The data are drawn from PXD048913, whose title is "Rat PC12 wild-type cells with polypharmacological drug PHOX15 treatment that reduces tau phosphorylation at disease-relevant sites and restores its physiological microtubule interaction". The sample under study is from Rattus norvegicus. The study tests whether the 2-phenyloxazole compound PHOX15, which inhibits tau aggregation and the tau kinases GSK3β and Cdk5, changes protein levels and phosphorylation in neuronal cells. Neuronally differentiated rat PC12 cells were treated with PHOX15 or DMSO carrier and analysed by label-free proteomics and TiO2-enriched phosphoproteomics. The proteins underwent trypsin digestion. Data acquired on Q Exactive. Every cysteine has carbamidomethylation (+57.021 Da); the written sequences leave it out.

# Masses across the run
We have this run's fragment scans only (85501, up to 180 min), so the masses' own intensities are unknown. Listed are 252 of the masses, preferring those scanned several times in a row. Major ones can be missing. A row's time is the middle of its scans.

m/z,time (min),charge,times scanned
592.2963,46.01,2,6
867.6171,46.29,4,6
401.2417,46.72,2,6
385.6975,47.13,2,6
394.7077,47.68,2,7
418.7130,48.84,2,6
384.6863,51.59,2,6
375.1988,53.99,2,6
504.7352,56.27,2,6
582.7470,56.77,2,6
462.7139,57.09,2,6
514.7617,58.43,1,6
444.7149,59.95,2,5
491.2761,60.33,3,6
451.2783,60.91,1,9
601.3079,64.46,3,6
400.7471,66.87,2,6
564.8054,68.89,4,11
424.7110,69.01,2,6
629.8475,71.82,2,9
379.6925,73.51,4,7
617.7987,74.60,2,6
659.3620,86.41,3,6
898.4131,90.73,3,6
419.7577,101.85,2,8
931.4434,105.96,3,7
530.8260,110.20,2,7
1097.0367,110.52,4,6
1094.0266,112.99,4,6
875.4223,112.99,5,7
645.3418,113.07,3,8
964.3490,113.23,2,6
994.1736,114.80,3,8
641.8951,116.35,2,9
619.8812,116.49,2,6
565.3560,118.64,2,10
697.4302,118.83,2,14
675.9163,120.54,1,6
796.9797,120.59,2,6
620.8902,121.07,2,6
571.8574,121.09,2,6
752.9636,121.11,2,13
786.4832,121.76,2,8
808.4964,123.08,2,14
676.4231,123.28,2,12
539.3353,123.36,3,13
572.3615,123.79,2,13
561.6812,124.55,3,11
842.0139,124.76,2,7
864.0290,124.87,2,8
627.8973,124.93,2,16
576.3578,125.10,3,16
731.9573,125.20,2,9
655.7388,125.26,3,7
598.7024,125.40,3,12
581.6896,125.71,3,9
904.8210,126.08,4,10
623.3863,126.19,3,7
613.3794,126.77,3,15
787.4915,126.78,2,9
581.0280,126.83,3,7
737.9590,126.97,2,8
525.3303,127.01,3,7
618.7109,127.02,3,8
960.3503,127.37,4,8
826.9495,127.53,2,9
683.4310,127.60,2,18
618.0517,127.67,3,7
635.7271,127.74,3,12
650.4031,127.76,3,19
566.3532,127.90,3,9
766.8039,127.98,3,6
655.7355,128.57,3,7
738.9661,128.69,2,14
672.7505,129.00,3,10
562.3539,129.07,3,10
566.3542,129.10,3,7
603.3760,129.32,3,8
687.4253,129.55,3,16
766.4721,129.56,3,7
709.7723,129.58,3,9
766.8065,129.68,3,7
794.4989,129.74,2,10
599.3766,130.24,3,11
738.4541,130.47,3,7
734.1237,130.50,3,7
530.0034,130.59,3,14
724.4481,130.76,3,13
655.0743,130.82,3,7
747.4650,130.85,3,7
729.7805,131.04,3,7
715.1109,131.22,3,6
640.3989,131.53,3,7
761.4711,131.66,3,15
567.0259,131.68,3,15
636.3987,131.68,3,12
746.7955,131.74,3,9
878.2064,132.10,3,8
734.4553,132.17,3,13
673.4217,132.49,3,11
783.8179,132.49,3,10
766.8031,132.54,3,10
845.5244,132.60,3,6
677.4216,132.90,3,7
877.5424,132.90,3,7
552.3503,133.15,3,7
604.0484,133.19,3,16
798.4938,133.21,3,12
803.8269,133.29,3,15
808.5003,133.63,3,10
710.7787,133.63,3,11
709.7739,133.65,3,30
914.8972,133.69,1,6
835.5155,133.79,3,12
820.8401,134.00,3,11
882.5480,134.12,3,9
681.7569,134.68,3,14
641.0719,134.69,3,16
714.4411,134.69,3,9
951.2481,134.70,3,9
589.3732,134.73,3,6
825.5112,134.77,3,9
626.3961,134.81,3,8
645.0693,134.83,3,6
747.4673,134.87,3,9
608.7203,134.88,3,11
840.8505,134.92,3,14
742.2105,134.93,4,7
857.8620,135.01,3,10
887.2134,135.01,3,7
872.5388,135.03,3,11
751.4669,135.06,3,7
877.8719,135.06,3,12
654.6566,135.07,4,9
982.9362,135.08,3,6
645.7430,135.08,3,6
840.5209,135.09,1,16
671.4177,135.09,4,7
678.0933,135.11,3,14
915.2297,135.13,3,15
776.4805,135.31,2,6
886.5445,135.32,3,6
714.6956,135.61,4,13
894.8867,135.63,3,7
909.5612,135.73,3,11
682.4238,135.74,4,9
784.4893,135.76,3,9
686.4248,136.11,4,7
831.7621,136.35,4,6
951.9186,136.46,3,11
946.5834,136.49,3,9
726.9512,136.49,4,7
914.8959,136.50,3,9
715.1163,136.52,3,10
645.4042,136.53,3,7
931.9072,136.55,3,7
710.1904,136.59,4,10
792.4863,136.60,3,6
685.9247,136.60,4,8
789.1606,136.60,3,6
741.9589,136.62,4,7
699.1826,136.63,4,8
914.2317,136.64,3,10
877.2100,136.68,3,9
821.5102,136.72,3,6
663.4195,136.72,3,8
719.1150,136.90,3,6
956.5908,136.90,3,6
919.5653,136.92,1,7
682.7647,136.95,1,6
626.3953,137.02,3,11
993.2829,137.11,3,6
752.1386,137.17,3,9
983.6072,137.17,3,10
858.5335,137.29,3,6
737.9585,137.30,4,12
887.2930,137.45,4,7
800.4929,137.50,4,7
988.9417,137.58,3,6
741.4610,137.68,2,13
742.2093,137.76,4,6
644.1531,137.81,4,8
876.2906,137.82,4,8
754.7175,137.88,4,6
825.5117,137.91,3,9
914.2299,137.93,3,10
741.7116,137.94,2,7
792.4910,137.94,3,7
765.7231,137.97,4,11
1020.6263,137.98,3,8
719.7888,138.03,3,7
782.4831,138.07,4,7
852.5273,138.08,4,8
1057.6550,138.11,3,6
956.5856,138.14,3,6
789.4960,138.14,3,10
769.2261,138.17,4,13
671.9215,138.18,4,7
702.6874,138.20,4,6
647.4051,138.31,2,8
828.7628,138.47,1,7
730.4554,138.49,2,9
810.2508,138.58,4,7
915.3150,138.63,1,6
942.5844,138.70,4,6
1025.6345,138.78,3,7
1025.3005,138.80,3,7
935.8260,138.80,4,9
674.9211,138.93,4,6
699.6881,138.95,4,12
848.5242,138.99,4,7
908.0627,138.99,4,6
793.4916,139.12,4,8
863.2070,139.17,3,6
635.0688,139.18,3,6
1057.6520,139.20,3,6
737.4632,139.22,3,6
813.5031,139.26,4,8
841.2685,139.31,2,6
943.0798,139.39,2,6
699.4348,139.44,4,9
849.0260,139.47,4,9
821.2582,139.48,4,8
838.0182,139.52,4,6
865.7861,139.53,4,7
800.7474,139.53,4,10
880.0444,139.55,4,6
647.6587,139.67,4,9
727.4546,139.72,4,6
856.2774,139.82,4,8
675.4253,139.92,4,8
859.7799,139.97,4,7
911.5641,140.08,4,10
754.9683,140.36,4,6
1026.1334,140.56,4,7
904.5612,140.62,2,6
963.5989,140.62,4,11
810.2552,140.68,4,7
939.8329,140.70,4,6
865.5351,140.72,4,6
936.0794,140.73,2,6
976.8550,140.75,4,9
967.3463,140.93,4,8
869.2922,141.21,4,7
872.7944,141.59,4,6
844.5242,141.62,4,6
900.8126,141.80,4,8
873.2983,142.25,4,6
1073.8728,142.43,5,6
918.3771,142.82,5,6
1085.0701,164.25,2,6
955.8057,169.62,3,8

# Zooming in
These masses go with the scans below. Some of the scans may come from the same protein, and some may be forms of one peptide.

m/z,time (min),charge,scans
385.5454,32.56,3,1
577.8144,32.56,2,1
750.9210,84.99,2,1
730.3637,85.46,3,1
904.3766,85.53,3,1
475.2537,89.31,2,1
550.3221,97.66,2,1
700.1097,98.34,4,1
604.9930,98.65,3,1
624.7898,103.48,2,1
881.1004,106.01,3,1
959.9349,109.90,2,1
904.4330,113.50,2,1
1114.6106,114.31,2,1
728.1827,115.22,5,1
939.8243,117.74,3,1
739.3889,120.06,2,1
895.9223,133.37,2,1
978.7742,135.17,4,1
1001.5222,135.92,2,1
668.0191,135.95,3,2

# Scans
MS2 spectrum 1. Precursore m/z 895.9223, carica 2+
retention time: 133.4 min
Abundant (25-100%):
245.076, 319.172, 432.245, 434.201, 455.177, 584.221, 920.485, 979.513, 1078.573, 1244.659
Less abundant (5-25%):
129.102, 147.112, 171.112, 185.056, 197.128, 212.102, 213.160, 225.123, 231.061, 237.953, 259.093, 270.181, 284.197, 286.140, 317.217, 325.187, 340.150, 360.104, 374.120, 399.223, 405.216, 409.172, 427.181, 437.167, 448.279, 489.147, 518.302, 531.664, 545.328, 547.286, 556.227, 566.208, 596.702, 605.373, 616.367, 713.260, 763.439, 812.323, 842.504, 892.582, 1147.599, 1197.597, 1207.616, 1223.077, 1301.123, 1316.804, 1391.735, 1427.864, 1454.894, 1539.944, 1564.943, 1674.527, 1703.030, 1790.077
Explained peaks:
| m/z | ion |
|---|---|
| 147.112 | y1 +K |
| 317.217 | y3 +GL |
| 432.245 | y4 +D |
| 545.328 | y5 +L |
| 616.367 | y6 +A |
| 763.439 | y7 +F |
| 979.513 | y9 +SE |
| 1078.573 | y10 +V |
| 1207.616 | y11 +E |
| 225.123 | b2 +[Gln->pyro-Glu]-QL |
| 340.150 | b3 +D |
| 455.177 | b4 +D |
| 584.221 | b5 +E |
| 713.260 | b6 +E |
| 812.323 | b7 +V |
| 129.102 | y1-H2O |
| 437.167 | b4-H2O |
| 566.208 | b5-H2O |
| 197.128 | a2 |
| 427.181 | a4 |
| 556.227 | a5 |
| 286.140 | int LDG |
| 360.104 | int DDE |
| 374.120 | int DEE |
| 399.223 | int LDGL |
| 489.147 | int DDEE |
Candidate sequences:
#1 [Gln->pyro-Glu]-QLDDEEVSEFALDGLK (confidence 0.99)

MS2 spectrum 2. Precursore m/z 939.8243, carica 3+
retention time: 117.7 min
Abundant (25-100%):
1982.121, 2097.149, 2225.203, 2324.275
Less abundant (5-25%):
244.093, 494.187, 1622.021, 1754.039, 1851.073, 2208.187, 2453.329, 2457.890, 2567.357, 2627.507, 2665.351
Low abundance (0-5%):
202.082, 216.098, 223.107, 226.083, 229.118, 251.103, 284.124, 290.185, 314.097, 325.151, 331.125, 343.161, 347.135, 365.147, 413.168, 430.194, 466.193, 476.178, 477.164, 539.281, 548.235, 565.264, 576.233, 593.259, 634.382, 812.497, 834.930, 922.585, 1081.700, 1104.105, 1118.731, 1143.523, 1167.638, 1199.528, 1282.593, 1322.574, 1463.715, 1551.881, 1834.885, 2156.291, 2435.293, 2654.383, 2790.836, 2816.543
Explained peaks:
| m/z | ion |
|---|---|
| 812.497 | y8 |
| 1081.700 | y10 +RI |
| 634.382 | y12^2+ +AD |
| 1551.881 | y15 +NAV |
| 1851.073 | y18 +VLS |
| 1982.121 | y19 +M |
| 2097.149 | y20 +D |
| 2225.203 | y21 +Q |
| 2324.275 | y22 +V |
| 2453.329 | y23 +E |
| 2567.357 | y24 +N |
| 2654.383 | y25 +S |
| 251.103 | b2 +YS |
| 365.147 | b3 +N |
| 494.187 | b4 +E |
| 593.259 | b5 +V |
| 2208.187 | y21-NH3 |
| 1104.105 | y21-H2O^2+ |
| 2435.293 | y23-H2O |
| 347.135 | b3-H2O |
| 476.178 | b4-H2O |
| 477.164 | b4-NH3 |
| 576.233 | b5-NH3 |
| 223.107 | a2 |
| 466.193 | a4 |
| 565.264 | a5 |
| 202.082 | int SN |
| 216.098 | int NE-CO |
| 226.083 | int NE-H2O |
| 229.118 | int EV |
| 244.093 | int NE |
| 325.151 | int NEV-H2O |
| 331.125 | int SNE |
| 343.161 | int NEV |
| 430.194 | int SNEV |
Candidate sequences:
#1 YSNEVQDMVLSNAVADRIPIAVSGIR (confidence 0.90)

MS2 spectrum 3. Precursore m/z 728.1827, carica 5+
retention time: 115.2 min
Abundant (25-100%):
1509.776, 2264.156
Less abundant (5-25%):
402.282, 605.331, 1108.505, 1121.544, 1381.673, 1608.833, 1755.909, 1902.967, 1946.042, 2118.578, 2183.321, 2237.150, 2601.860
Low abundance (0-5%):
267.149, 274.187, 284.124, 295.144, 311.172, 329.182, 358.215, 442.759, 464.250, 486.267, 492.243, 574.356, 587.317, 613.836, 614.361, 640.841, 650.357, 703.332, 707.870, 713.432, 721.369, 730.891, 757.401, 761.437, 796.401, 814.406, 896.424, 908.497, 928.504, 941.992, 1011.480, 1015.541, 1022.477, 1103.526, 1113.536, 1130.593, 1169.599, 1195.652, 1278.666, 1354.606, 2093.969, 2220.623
Explained peaks:
| m/z | ion |
|---|---|
| 402.282 | y3 +VRK |
| 614.361 | y5 +PD |
| 442.759 | y7^2+ +RN |
| 613.836 | y10^2+ +LND |
| 1509.776 | y13 +PDA |
| 1608.833 | y14 +V |
| 1755.909 | y15 +F |
| 1902.967 | y16 +F |
| 329.182 | b3 +LSQ |
| 492.243 | b4 +Y |
| 605.331 | b5 +L |
| 1022.477 | b9 |
| 1121.544 | b10 +V |
| 640.841 | y11-NH3^2+ |
| 311.172 | b3-H2O |
| 587.317 | b5-H2O |
| 703.332 | b6-NH3 |
| 1103.526 | b10-H2O |
| 464.250 | a4 |
| 284.124 | int PDA |
| 358.215 | int PLF |
| 486.267 | int PLFQ |
Candidate sequences:
#1 LSQYLDSSQVKPLFQFFVPDALNDRNPDVRK (confidence 0.90)

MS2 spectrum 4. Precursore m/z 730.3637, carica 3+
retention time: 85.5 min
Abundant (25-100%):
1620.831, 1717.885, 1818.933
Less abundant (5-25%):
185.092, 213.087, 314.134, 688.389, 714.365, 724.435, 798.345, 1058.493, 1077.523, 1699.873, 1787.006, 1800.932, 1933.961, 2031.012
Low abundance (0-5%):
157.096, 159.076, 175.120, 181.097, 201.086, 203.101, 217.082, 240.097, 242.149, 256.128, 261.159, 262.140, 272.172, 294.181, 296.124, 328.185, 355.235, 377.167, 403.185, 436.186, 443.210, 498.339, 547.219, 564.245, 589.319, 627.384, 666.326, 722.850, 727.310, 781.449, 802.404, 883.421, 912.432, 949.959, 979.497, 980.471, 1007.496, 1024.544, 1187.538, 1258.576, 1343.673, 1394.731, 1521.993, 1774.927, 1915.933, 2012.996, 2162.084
Explained peaks:
| m/z | ion |
|---|---|
| 175.120 | y1 +R |
| 272.172 | y2 +P |
| 498.339 | y4 +LL |
| 627.384 | y5 +E |
| 724.435 | y6 +P |
| 781.449 | y7 +G |
| 1024.544 | y9 +EN |
| 1394.731 | y12 +RVD |
| 1620.831 | y14 +PE |
| 1717.885 | y15 +P |
| 1818.933 | y16 +T |
| 1933.961 | y17 +D |
| 2031.012 | y18 +P |
| 159.076 | b2 +AS |
| 256.128 | b3 +P |
| 802.404 | y14-NH3^2+ |
| 1699.873 | y15-H2O |
| 1800.932 | y16-H2O |
| 1915.933 | y17-H2O |
| 2012.996 | y18-H2O |
| 157.096 | int SP-CO |
| 185.092 | int SP |
| 213.087 | int PD |
| 217.082 | int DT |
| 296.124 | int PDT-H2O |
| 314.134 | int PDT |
Candidate sequences:
#1 ASPDTPPERVDENGPELLPR (confidence 0.99)

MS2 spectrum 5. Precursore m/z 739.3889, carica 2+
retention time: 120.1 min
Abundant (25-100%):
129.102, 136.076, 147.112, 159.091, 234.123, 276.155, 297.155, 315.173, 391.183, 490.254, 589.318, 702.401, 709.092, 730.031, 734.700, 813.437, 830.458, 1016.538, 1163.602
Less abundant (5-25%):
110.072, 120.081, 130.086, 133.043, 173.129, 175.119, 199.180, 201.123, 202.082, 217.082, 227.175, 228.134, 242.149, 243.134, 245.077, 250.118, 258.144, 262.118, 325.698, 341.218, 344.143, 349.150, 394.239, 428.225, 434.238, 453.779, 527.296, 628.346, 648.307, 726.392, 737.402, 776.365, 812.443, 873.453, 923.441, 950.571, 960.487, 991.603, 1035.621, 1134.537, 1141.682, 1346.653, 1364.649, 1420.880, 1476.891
Explained peaks:
| m/z | ion |
|---|---|
| 147.112 | y1 +K |
| 276.155 | y2 +E |
| 391.183 | y3 +D |
| 490.254 | y4 +V |
| 589.318 | y5 +V |
| 702.401 | y6 +L |
| 830.458 | y7 +Q |
| 1016.538 | y8 +W |
| 1163.602 | y9 +F |
| 201.123 | b2 +LS |
| 648.307 | b5 +NFW |
| 776.365 | b6 +Q |
| 129.102 | y1-H2O |
| 130.086 | y1-NH3 |
| 258.144 | y2-H2O |
| 812.443 | y7-H2O |
| 813.437 | y7-NH3 |
| 1346.653 | y11-H2O |
| 297.155 | b3-H2O |
| 173.129 | a2 |
| 202.082 | int SN |
| 234.123 | int NF-CO |
| 242.149 | int QL |
| 262.118 | int NF |
| 341.218 | int QLV |
| 344.143 | int VDE |
| 349.150 | int SNF |
| 428.225 | int WQL |
| 527.296 | int WQLV |
| 120.081 | immonium F |
| 159.091 | immonium W |
Candidate sequences:
#1 LSNFWQLVVDEK (confidence 0.99)
Further peaks fit a co-eluting peptide: DETSSSFGSFFLR (2+), giving y1 175.119, b2 245.077, y6 726.392, y7 873.453, y8 960.487, y12 1364.649

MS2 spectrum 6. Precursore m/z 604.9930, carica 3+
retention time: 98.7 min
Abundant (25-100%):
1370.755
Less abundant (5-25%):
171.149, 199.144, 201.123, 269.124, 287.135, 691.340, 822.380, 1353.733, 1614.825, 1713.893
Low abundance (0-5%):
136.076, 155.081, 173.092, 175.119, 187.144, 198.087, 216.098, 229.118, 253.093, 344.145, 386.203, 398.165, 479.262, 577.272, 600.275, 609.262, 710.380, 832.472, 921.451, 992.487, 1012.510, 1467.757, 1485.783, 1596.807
Explained peaks:
| m/z | ion |
|---|---|
| 175.119 | y1 +R |
| 832.472 | y7 |
| 1370.755 | y12 |
| 1485.783 | y13 +D |
| 1614.825 | y14 +E |
| 1713.893 | y15 +V |
| 199.144 | b2 +VV |
| 1353.733 | y12-NH3 |
| 1596.807 | y14-H2O |
| 171.149 | a2 |
| 155.081 | int PG |
| 201.123 | int VE-CO |
| 229.118 | int VE |
| 344.145 | int VED |
Candidate sequences:
#1 VVEDPGIRDTMLQALR (confidence 0.90)

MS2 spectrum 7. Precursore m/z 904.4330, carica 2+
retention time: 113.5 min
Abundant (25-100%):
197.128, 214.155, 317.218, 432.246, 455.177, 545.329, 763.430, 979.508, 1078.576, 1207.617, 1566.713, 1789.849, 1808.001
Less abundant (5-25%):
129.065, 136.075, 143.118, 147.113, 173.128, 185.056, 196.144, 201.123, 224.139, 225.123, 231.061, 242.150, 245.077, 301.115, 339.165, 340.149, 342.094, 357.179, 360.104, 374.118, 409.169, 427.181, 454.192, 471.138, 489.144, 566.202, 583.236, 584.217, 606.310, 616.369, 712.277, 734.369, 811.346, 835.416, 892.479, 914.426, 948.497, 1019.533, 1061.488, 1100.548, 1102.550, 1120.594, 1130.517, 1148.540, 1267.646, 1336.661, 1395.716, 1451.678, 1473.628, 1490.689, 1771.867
Compared with scan 1, this peptide measures about 17.02 Da heavier. The peaks in common include that scan's y3, y4, y5, y6, y7, y9, y10 and y11. Shifted by that mass: scan 1's b2 to 242.150, b3 to 357.179.
Explained peaks:
| m/z | ion |
|---|---|
| 147.113 | y1 +K |
| 317.218 | y3 +GL |
| 432.246 | y4 +D |
| 545.329 | y5 +L |
| 616.369 | y6 +A |
| 763.430 | y7 +F |
| 892.479 | y8 +E |
| 979.508 | y9 +S |
| 1078.576 | y10 +V |
| 1207.617 | y11 +E |
| 1336.661 | y12 +E |
| 1451.678 | y13 +D |
| 1566.713 | y14 +D |
| 242.150 | b2 +QL |
| 357.179 | b3 +D |
| 224.139 | b2-H2O |
| 225.123 | b2-NH3 |
| 339.165 | b3-H2O |
| 340.149 | b3-NH3 |
| 454.192 | b4-H2O |
| 455.177 | b4-NH3 |
| 583.236 | b5-H2O |
| 584.217 | b5-NH3 |
| 712.277 | b6-H2O |
| 811.346 | b7-H2O |
| 1473.628 | b13-H2O |
| 214.155 | a2 |
| 231.061 | int DD |
| 245.077 | int DE |
| 342.094 | int DDE-H2O |
| 360.104 | int DDE |
| 374.118 | int DEE |
| 489.144 | int DDEE |
Candidate sequences:
#1 QLDDEEVSEFALDGLK (confidence 0.99)
Further peaks fit a co-eluting peptide: GLIQQFTAITGASESVGK (2+), giving y6 606.310, y8 734.369, y9 835.416, y10 948.497, y11 1019.533, y13 1267.646, y14 1395.716

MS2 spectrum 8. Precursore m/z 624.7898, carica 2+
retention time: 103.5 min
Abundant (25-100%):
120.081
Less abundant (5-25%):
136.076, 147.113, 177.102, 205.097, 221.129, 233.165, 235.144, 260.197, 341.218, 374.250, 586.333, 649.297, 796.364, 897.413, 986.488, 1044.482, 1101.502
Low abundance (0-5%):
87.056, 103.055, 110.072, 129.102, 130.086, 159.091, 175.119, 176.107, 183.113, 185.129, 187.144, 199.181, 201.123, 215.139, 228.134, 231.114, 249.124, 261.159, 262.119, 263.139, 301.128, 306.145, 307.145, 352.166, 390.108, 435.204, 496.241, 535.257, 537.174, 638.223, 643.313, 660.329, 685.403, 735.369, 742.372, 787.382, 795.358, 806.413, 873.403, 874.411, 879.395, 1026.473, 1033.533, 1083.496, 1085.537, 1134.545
Explained peaks:
| m/z | ion |
|---|---|
| 147.113 | y1 +K |
| 260.197 | y2 +I |
| 535.257 | y4 +CD |
| 649.297 | y5 +N |
| 796.364 | y6 +F |
| 897.413 | y7 +T |
| 1044.482 | y8 +F |
| 1101.502 | y9 +G |
| 205.097 | b2 +FG |
| 352.166 | b3 +F |
| 129.102 | y1-H2O |
| 130.086 | y1-NH3 |
| 879.395 | y7-H2O |
| 1026.473 | y8-H2O |
| 1083.496 | y9-H2O |
| 435.204 | b4-H2O |
| 177.102 | a2 |
| 221.129 | int FT-CO |
| 231.114 | int FT-H2O |
| 249.124 | int FT |
| 262.119 | int FN |
| 306.145 | int GFT |
| 390.108 | int NCD |
| 537.174 | int FNCD |
| 87.056 | immonium N |
| 120.081 | immonium F |
Candidate sequences:
#1 FGFTFNCDIK (confidence 0.99)

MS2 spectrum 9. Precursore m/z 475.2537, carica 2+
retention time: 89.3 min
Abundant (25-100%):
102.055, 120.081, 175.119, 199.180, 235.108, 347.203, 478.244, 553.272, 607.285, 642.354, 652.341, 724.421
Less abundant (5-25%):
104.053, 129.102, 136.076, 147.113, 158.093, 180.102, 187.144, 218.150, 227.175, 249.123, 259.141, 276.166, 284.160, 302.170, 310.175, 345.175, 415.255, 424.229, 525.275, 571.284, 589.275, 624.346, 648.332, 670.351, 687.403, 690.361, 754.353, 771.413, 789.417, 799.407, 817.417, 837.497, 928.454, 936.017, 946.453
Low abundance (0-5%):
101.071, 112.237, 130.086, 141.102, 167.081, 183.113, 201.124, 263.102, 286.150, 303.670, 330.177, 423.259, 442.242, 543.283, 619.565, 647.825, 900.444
Explained peaks:
| m/z | ion |
|---|---|
| 147.113 | y1 +K |
| 218.150 | y2 +A |
| 687.403 | y6 |
| 263.102 | b2 +DF |
| 129.102 | y1-H2O |
| 130.086 | y1-NH3 |
| 201.124 | y2-NH3 |
| 235.108 | a2 |
| 101.071 | immonium Q |
| 102.055 | immonium E |
| 120.081 | immonium F |
Candidate sequences:
#1 DFEQLVAK (confidence 0.90)
Further peaks fit a co-eluting peptide: EGVREVFEMATR (3+), giving y1 175.119, y2 276.166, y3 347.203, b4 442.242, y4 478.244, b5 571.284, y5 607.285, b6 670.351, y6 754.353, b7 817.417

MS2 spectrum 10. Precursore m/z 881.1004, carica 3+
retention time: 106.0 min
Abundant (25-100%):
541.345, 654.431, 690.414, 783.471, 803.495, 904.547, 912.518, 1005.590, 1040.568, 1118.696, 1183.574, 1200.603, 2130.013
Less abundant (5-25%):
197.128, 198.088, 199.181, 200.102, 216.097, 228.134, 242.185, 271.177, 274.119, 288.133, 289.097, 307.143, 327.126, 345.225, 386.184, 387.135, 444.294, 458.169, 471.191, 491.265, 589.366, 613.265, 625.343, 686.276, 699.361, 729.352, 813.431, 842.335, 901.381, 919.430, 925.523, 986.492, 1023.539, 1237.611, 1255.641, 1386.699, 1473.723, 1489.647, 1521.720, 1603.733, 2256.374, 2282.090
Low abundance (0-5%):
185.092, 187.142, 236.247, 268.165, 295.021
Explained peaks:
| m/z | ion |
|---|---|
| 345.225 | y3 +AVR |
| 444.294 | y4 +V |
| 541.345 | y5 +P |
| 271.177 | y5^2+ |
| 654.431 | y6 +L |
| 783.471 | y7 +E |
| 912.518 | y8 +E |
| 1040.568 | y9 +Q |
| 1200.603 | y10 +C |
| 1386.699 | y11 +W |
| 1473.723 | y12 +S |
| 925.523 | b8 |
| 1255.641 | b11 +DQS |
| 1023.539 | y9-NH3 |
| 1183.574 | y10-NH3 |
| 1237.611 | b11-H2O |
| 199.181 | a2 |
| 197.128 | int PV |
| 198.088 | int QS-H2O |
| 216.097 | int QS |
| 242.185 | int LK |
| 268.165 | int PVA |
| 274.119 | int SW |
| 289.097 | int CQ |
| 387.135 | int PEC |
| 458.169 | int PECA |
Candidate sequences:
#1 LLKPECALDQSWCQEELPVAVR (confidence 0.90)
Further peaks fit a co-eluting peptide: TFHETLNCCGSNTLTTLTTTVLR (3+), giving b3 386.184, y5 589.366, y6 690.414, y7 803.495, y8 904.547, y9 1005.590

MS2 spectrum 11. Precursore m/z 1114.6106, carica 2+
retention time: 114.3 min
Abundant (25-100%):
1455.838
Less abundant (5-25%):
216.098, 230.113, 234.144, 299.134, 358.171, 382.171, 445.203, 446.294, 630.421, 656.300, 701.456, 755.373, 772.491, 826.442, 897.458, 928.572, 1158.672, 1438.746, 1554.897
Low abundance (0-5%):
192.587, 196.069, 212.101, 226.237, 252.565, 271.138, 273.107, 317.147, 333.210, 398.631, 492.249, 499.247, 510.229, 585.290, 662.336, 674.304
Explained peaks:
| m/z | ion |
|---|---|
| 234.144 | y2 +SK |
| 333.210 | y3 +V |
| 446.294 | y4 +L |
| 630.421 | y6 +AL |
| 701.456 | y7 +A |
| 772.491 | y8 +A |
| 928.572 | y10 +GV |
| 1158.672 | y12 +TE |
| 1455.838 | y15 +PTV |
| 1554.897 | y16 +V |
| 230.113 | b3 +AAS |
| 358.171 | b4 +Q |
| 445.203 | b5 +S |
| 674.304 | b7 +TQ |
| 212.101 | b3-H2O |
| 656.300 | b7-H2O |
| 755.373 | b8-H2O |
| 216.098 | int SQ |
| 299.134 | int QST-H2O |
| 317.147 | int QST |
| 585.290 | int PTVTEG |
Candidate sequences:
#1 AASQSTQVPTVTEGVAAALLVSK (confidence 0.99)

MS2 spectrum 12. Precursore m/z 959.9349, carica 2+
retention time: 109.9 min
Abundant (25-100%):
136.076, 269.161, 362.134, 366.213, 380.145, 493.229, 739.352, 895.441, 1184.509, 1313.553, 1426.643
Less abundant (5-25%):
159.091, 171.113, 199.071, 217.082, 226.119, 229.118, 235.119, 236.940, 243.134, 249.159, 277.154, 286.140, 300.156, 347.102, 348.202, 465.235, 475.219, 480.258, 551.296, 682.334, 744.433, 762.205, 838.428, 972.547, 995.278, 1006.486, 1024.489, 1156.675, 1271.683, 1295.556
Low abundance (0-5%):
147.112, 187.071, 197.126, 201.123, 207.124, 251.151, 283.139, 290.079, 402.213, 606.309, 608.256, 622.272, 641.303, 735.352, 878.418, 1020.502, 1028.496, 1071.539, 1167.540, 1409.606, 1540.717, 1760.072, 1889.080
Explained peaks:
| m/z | ion |
|---|---|
| 269.161 | y2 +HL |
| 366.213 | y3 +P |
| 480.258 | y4 +N |
| 551.296 | y5 +A |
| 682.334 | y6 +M |
| 739.352 | y7 +G |
| 838.428 | y8 +V |
| 895.441 | y9 +G |
| 1024.489 | y10 +E |
| 1184.509 | y11 +C |
| 1313.553 | y12 +E |
| 1426.643 | y13 +I |
| 217.082 | b2 +DT |
| 380.145 | b3 +Y |
| 493.229 | b4 +I |
| 606.309 | b5 +I |
| 735.352 | b6 +E |
| 251.151 | y2-H2O |
| 348.202 | y3-H2O |
| 878.418 | y9-NH3 |
| 1006.486 | y10-H2O |
| 1295.556 | y12-H2O |
| 1409.606 | y13-NH3 |
| 199.071 | b2-H2O |
| 362.134 | b3-H2O |
| 475.219 | b4-H2O |
| 465.235 | a4 |
| 187.071 | int EG |
| 207.124 | int PH-CO |
| 235.119 | int PH |
| 243.134 | int IE |
| 249.159 | int YI-CO |
| 277.154 | int YI |
| 283.139 | int ANP |
| 286.140 | int EGV |
| 290.079 | int EC |
| 347.102 | int CEG |
| 136.076 | immonium Y |
Candidate sequences:
#1 DTYIIECEGVGMANPHL (confidence 0.99)

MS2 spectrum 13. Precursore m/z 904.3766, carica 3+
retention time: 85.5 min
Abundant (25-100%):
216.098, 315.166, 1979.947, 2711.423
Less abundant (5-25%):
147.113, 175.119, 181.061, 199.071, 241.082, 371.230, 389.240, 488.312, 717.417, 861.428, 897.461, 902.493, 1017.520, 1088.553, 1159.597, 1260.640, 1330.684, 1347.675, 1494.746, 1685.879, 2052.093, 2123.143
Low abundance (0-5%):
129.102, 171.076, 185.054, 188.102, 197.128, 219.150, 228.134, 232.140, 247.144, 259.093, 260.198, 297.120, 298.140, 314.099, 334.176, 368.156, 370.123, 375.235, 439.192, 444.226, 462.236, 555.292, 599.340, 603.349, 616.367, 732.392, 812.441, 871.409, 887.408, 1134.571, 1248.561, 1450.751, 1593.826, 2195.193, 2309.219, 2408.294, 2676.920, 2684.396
Explained peaks:
| m/z | ion |
|---|---|
| 175.119 | y1 +R |
| 375.235 | y3 +TV |
| 488.312 | y4 +L |
| 603.349 | y5 +D |
| 732.392 | y6 +E |
| 861.428 | y7 +E |
| 1248.561 | y10 +EEE |
| 185.054 | b2-H2O |
| 314.099 | b3-H2O |
Candidate sequences:
#1 DSETVDDKGEEEEEEEEEDLTVR (confidence 0.90)
Further peaks fit a co-eluting peptide: SQVFSTAADGQTQVEIK (2+), giving y1 147.113, b2 216.098, y2 260.198, b3 315.166, y3 389.240, b4 462.236, y5 616.367, y6 717.417, y8 902.493, y9 1017.520, y10 1088.553, y11 1159.597, y12 1260.640, y13 1347.675, y14 1494.746

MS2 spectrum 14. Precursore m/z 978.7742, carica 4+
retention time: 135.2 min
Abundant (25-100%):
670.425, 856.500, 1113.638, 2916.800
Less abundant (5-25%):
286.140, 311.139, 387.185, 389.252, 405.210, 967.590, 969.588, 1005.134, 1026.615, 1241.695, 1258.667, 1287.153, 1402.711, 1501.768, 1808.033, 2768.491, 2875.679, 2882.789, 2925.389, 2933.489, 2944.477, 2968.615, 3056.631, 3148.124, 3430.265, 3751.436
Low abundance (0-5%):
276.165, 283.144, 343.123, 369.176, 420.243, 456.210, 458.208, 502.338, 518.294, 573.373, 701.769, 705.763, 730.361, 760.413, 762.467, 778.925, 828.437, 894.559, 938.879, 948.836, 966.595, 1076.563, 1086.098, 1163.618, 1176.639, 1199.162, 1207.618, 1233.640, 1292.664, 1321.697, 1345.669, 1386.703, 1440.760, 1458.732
Explained peaks:
| m/z | ion |
|---|---|
| 276.165 | y2 +TR |
| 389.252 | y3 +L |
| 502.338 | y4 +L |
| 573.373 | y5 +A |
| 670.425 | y6 +P |
| 856.500 | y7 +W |
| 969.588 | y8 +L |
| 1026.615 | y9 +G |
| 1113.638 | y10 +S |
| 1241.695 | y11 +Q |
| 1808.033 | y17 |
| 2768.491 | y25 |
| 286.140 | b3 +GDI |
| 387.185 | b4 +T |
| 3056.631 | b29 |
| 420.243 | y7-NH3^2+ |
| 369.176 | b4-H2O |
| 456.210 | b5-H2O |
Candidate sequences:
#1 GDITSTEQLAQEMLIISHHPSLVAVQSGLWPALLTR (confidence 0.90)

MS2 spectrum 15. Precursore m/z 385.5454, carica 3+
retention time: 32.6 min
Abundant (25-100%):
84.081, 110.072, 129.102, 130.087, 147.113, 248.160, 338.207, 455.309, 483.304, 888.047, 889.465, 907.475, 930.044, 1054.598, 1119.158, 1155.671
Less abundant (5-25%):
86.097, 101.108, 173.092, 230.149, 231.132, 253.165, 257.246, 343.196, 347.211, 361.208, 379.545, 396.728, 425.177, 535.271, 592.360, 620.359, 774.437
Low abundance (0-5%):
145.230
Explained peaks:
| m/z | ion |
|---|---|
| 147.113 | y1 +K |
| 248.160 | y2 +T |
| 535.271 | y5 +TAD |
| 483.304 | b5 |
| 620.359 | b6 +H |
| 361.208 | b7^2+ +T |
| 396.728 | b8^2+ +A |
| 907.475 | b9 +D |
| 129.102 | y1-H2O |
| 130.087 | y1-NH3 |
| 230.149 | y2-H2O |
| 231.132 | y2-NH3 |
| 173.092 | y3-H2O^2+ |
| 253.165 | b2-NH3 |
| 774.437 | b8-H2O |
| 889.465 | b9-H2O |
| 455.309 | a5 |
| 379.545 | precursor-H2O^3+ |
| 425.177 | int HTAD |
| 84.081 | immonium K-NH3 |
| 86.097 | immonium L/I |
| 101.108 | immonium K |
| 110.072 | immonium H |
Candidate sequences:
#1 IRGGVHTADTK (confidence 0.90)

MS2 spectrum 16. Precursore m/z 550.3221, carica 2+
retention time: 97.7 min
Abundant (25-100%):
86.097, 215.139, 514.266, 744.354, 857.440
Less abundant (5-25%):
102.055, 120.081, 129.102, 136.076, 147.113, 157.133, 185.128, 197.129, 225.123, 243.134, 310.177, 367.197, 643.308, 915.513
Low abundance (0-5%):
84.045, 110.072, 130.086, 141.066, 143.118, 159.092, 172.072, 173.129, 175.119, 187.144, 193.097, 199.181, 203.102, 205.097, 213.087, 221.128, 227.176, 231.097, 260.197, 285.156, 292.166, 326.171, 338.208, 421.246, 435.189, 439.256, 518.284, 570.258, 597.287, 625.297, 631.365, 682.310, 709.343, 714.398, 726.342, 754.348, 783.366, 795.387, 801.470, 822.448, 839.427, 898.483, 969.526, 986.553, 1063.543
Explained peaks:
| m/z | ion |
|---|---|
| 147.113 | y1 +K |
| 260.197 | y2 +L |
| 518.284 | y4 +EE |
| 631.365 | y5 +L |
| 801.470 | y7 +GL |
| 915.513 | y8 +N |
| 986.553 | y9 +A |
| 185.128 | b2 +LA |
| 129.102 | y1-H2O |
| 130.086 | y1-NH3 |
| 898.483 | y8-NH3 |
| 969.526 | y9-NH3 |
| 157.133 | a2 |
| 285.156 | int NGL |
| 84.045 | immonium E-H2O |
| 86.097 | immonium L/I |
| 102.055 | immonium E |
Candidate sequences:
#1 LANGLLEELK (confidence 0.99)
Further peaks fit a co-eluting peptide: ELLTEFGYK (2+), giving b2 243.134, y2 310.177, y3 367.197, y4 514.266, y5 643.308, y6 744.354, y7 857.440

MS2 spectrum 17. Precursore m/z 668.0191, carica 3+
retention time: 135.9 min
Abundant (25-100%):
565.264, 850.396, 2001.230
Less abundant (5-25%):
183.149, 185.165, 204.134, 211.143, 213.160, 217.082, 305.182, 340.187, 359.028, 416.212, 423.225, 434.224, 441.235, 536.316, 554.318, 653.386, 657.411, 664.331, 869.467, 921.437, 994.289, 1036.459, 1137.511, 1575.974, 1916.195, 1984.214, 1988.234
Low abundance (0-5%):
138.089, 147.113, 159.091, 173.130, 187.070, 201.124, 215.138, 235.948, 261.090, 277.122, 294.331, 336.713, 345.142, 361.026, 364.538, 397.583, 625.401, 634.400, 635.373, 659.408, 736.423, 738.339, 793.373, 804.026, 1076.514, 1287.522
Explained peaks:
| m/z | ion |
|---|---|
| 147.113 | y1 +K |
| 204.134 | y2 +G |
| 305.182 | y3 +T |
| 434.224 | y4 +E |
| 565.264 | y5 +M |
| 664.331 | y6 +V |
| 793.373 | y7 +E |
| 850.396 | y8 +G |
| 921.437 | y9 +A |
| 1036.459 | y10 +D |
| 1137.511 | y11 +T |
| 213.160 | b2 +VL |
| 653.386 | b6 |
| 416.212 | y4-H2O |
| 635.373 | b6-H2O |
| 185.165 | a2 |
| 340.187 | int PLE |
| 345.142 | int TDAG |
| 441.235 | int PLET |
| 554.318 | int PLETL |
Candidate sequences:
#1 VLPLETLVTDAGEVMETGK (confidence 0.99)

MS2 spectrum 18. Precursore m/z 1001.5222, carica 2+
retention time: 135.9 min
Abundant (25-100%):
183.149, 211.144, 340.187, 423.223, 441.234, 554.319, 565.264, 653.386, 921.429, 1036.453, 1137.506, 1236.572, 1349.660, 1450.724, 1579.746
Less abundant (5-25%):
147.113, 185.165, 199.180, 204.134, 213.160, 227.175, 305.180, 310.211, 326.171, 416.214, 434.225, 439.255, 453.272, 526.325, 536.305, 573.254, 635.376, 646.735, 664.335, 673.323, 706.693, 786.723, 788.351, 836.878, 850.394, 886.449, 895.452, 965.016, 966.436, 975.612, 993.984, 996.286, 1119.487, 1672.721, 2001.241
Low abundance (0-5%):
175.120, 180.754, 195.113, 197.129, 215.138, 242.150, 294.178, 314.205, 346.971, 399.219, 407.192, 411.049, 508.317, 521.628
Same neutral mass as scan 17, at another charge and at about the same time. Recurring here: that scan's y3, y4, y5, y6, y8, y9, y10 and y11.
Explained peaks:
| m/z | ion |
|---|---|
| 147.113 | y1 +K |
| 204.134 | y2 +G |
| 305.180 | y3 +T |
| 434.225 | y4 +E |
| 565.264 | y5 +M |
| 664.335 | y6 +V |
| 850.394 | y8 +GE |
| 921.429 | y9 +A |
| 1036.453 | y10 +D |
| 1137.506 | y11 +T |
| 1236.572 | y12 +V |
| 1349.660 | y13 +L |
| 1450.724 | y14 +T |
| 1579.746 | y15 +E |
| 895.452 | y17^2+ +PL |
| 213.160 | b2 +VL |
| 310.211 | b3 +P |
| 653.386 | b6 +LET |
| 416.214 | y4-H2O |
| 1119.487 | y11-H2O |
| 886.449 | y17-H2O^2+ |
| 635.376 | b6-H2O |
| 185.165 | a2 |
| 183.149 | int LP-CO |
| 197.129 | int TL-H2O |
| 211.144 | int LP |
| 215.138 | int TL |
| 314.205 | int TLV |
| 340.187 | int PLE |
| 441.234 | int PLET |
| 453.272 | int LPLE |
| 554.319 | int PLETL |
Candidate sequences:
#1 VLPLETLVTDAGEVMETGK (confidence 0.99)

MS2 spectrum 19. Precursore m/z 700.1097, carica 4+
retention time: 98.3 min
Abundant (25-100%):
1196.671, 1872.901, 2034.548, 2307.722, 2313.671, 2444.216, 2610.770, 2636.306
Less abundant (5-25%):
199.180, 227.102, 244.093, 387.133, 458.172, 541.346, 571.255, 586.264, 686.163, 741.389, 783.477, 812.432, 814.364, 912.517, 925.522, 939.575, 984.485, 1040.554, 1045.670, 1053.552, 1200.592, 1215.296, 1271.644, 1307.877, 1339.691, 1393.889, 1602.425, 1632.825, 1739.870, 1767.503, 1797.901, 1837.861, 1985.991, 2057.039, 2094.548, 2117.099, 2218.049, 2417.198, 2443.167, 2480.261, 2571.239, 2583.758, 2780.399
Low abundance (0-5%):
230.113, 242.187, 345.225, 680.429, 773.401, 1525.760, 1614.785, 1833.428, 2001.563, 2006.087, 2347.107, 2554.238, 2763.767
Explained peaks:
| m/z | ion |
|---|---|
| 939.575 | y8 |
| 1196.671 | y10 +QE |
| 1872.901 | y15 |
| 1985.991 | y16 +L |
| 2057.039 | y17 +A |
| 2443.167 | y20 +PEC |
| 2571.239 | y21 +K |
| 741.389 | b6 |
| 812.432 | b7 +A |
| 925.522 | b8 +L |
| 1040.554 | b9 +D |
| 680.429 | y6-NH3 |
| 1339.691 | y11-NH3 |
| 1525.760 | y12-NH3 |
| 1739.870 | y14-H2O |
| 984.485 | y16-H2O^2+ |
| 2554.238 | y21-NH3 |
| 199.180 | a2 |
| 387.133 | int PEC |
| 458.172 | int PECA |
| 571.255 | int PECAL |
Candidate sequences:
#1 LLKPECALDQSWCQEELPVAVRR (confidence 0.90)

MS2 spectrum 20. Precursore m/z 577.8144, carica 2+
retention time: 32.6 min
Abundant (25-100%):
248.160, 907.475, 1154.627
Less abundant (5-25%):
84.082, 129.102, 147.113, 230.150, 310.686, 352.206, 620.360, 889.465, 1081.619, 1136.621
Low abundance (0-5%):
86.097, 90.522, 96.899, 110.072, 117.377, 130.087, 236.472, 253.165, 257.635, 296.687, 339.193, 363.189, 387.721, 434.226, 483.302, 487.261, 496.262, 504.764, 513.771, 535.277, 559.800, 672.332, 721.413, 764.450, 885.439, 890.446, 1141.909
The same neutral mass as scan 15, at another charge and at about the same time. The peaks in common include scan 15's b5, b6, b9, y1, y2 and y5.
Explained peaks:
| m/z | ion |
|---|---|
| 147.113 | y1 +K |
| 248.160 | y2 +T |
| 363.189 | y3 +D |
| 434.226 | y4 +A |
| 535.277 | y5 +T |
| 672.332 | y6 +H |
| 885.439 | y9 +GGV |
| 483.302 | b5 |
| 620.360 | b6 +H |
| 310.686 | b6^2+ |
| 721.413 | b7 +T |
| 907.475 | b9 +AD |
| 504.764 | b10^2+ +T |
| 129.102 | y1-H2O |
| 130.087 | y1-NH3 |
| 230.150 | y2-H2O |
| 253.165 | b2-NH3 |
| 352.206 | b7-H2O^2+ |
| 387.721 | b8-H2O^2+ |
| 889.465 | b9-H2O |
| 890.446 | b9-NH3 |
| 1154.627 | precursor |
| 84.082 | immonium K-NH3 |
| 86.097 | immonium L/I |
| 110.072 | immonium H |
Candidate sequences:
#1 IRGGVHTADTK (confidence 0.90)

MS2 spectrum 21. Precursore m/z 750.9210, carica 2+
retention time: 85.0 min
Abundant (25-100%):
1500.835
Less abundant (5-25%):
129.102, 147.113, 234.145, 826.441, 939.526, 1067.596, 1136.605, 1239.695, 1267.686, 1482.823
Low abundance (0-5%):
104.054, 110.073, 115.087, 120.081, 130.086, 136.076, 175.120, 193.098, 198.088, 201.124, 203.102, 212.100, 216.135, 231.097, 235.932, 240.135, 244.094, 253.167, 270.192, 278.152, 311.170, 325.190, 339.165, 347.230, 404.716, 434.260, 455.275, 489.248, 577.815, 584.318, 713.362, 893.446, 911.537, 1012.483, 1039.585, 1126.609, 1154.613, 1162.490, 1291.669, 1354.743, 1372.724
Explained peaks:
| m/z | ion |
|---|---|
| 147.113 | y1 +K |
| 234.145 | y2 +S |
| 347.230 | y3 +L |
| 434.260 | y4 +S |
| 270.192 | b2 +LR |
| 455.275 | b4 +QG |
| 584.318 | b5 +E |
| 713.362 | b6 +E |
| 826.441 | b7 +L |
| 939.526 | b8 +L |
| 1067.596 | b9 +Q |
| 1154.613 | b10 +S |
| 577.815 | b10^2+ |
| 1267.686 | b11 +L |
| 1354.743 | b12 +S |
| 129.102 | y1-H2O |
| 130.086 | y1-NH3 |
| 216.135 | y2-H2O |
| 253.167 | b2-NH3 |
| 404.716 | b7-H2O^2+ |
| 1136.605 | b10-H2O |
| 911.537 | a8 |
| 1039.585 | a9 |
| 1500.835 | precursor |
Candidate sequences:
#1 LRQGEELLQSLSK (confidence 0.99)

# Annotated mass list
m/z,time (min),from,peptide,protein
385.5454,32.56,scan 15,IRGGVHTADTK,Rtca
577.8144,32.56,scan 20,IRGGVHTADTK,Rtca
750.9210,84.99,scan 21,LRQGEELLQSLSK,Gcn1
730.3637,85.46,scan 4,ASPDTPPERVDENGPELLPR,Gcn1
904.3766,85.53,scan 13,DSETVDDKGEEEEEEEEEDLTVR,Pdcd11
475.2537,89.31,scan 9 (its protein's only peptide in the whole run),DFEQLVAK,Tbc1d8b (rests on one peptide)
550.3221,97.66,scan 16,LANGLLEELK,Gcn1
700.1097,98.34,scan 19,LLKPECALDQSWCQEELPVAVRR,Gcn1
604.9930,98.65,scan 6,VVEDPGIRDTMLQALR,Gcn1
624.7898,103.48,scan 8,FGFTFNCDIK,Rtca
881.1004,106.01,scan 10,LLKPECALDQSWCQEELPVAVR,Gcn1
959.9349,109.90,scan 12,DTYIIECEGVGMANPHL,Rtca
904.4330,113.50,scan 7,QLDDEEVSEFALDGLK,Gcn1
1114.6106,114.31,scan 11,AASQSTQVPTVTEGVAAALLVSK,Gcn1
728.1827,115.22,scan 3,LSQYLDSSQVKPLFQFFVPDALNDRNPDVRK,Gcn1
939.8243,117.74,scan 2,YSNEVQDMVLSNAVADRIPIAVSGIR,Gcn1
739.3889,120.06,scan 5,LSNFWQLVVDEK,Gcn1
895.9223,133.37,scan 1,[Gln->pyro-Glu]-QLDDEEVSEFALDGLK,Gcn1
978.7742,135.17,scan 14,GDITSTEQLAQEMLIISHHPSLVAVQSGLWPALLTR,Gcn1
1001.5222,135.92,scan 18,VLPLETLVTDAGEVMETGK,Gcn1
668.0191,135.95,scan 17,VLPLETLVTDAGEVMETGK,Gcn1

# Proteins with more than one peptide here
- Scans 1, 2, 3, 4, 5, 6, 7, 10, 11, 14, 16, 17, 18, 19 and 21: 13 peptides of Stalled ribosome sensor GCN1 (Gcn1, F1LRI5). These scans cover residues 476-498, 510-521, 600-609, 617-635, 658-693, 927-949, 1018-1037, 1244-1274, 2051-2066, 2394-2409, 2505-2530 and 2622-2634 of its 2671 residues.
- Scans 8, 12, 15 and 20: 3 peptides of RNA 3'-terminal phosphate cyclase (Rtca, A0A8I6AF49). These scans cover residues 84-94, 147-156 and 350-366 of its 366 residues.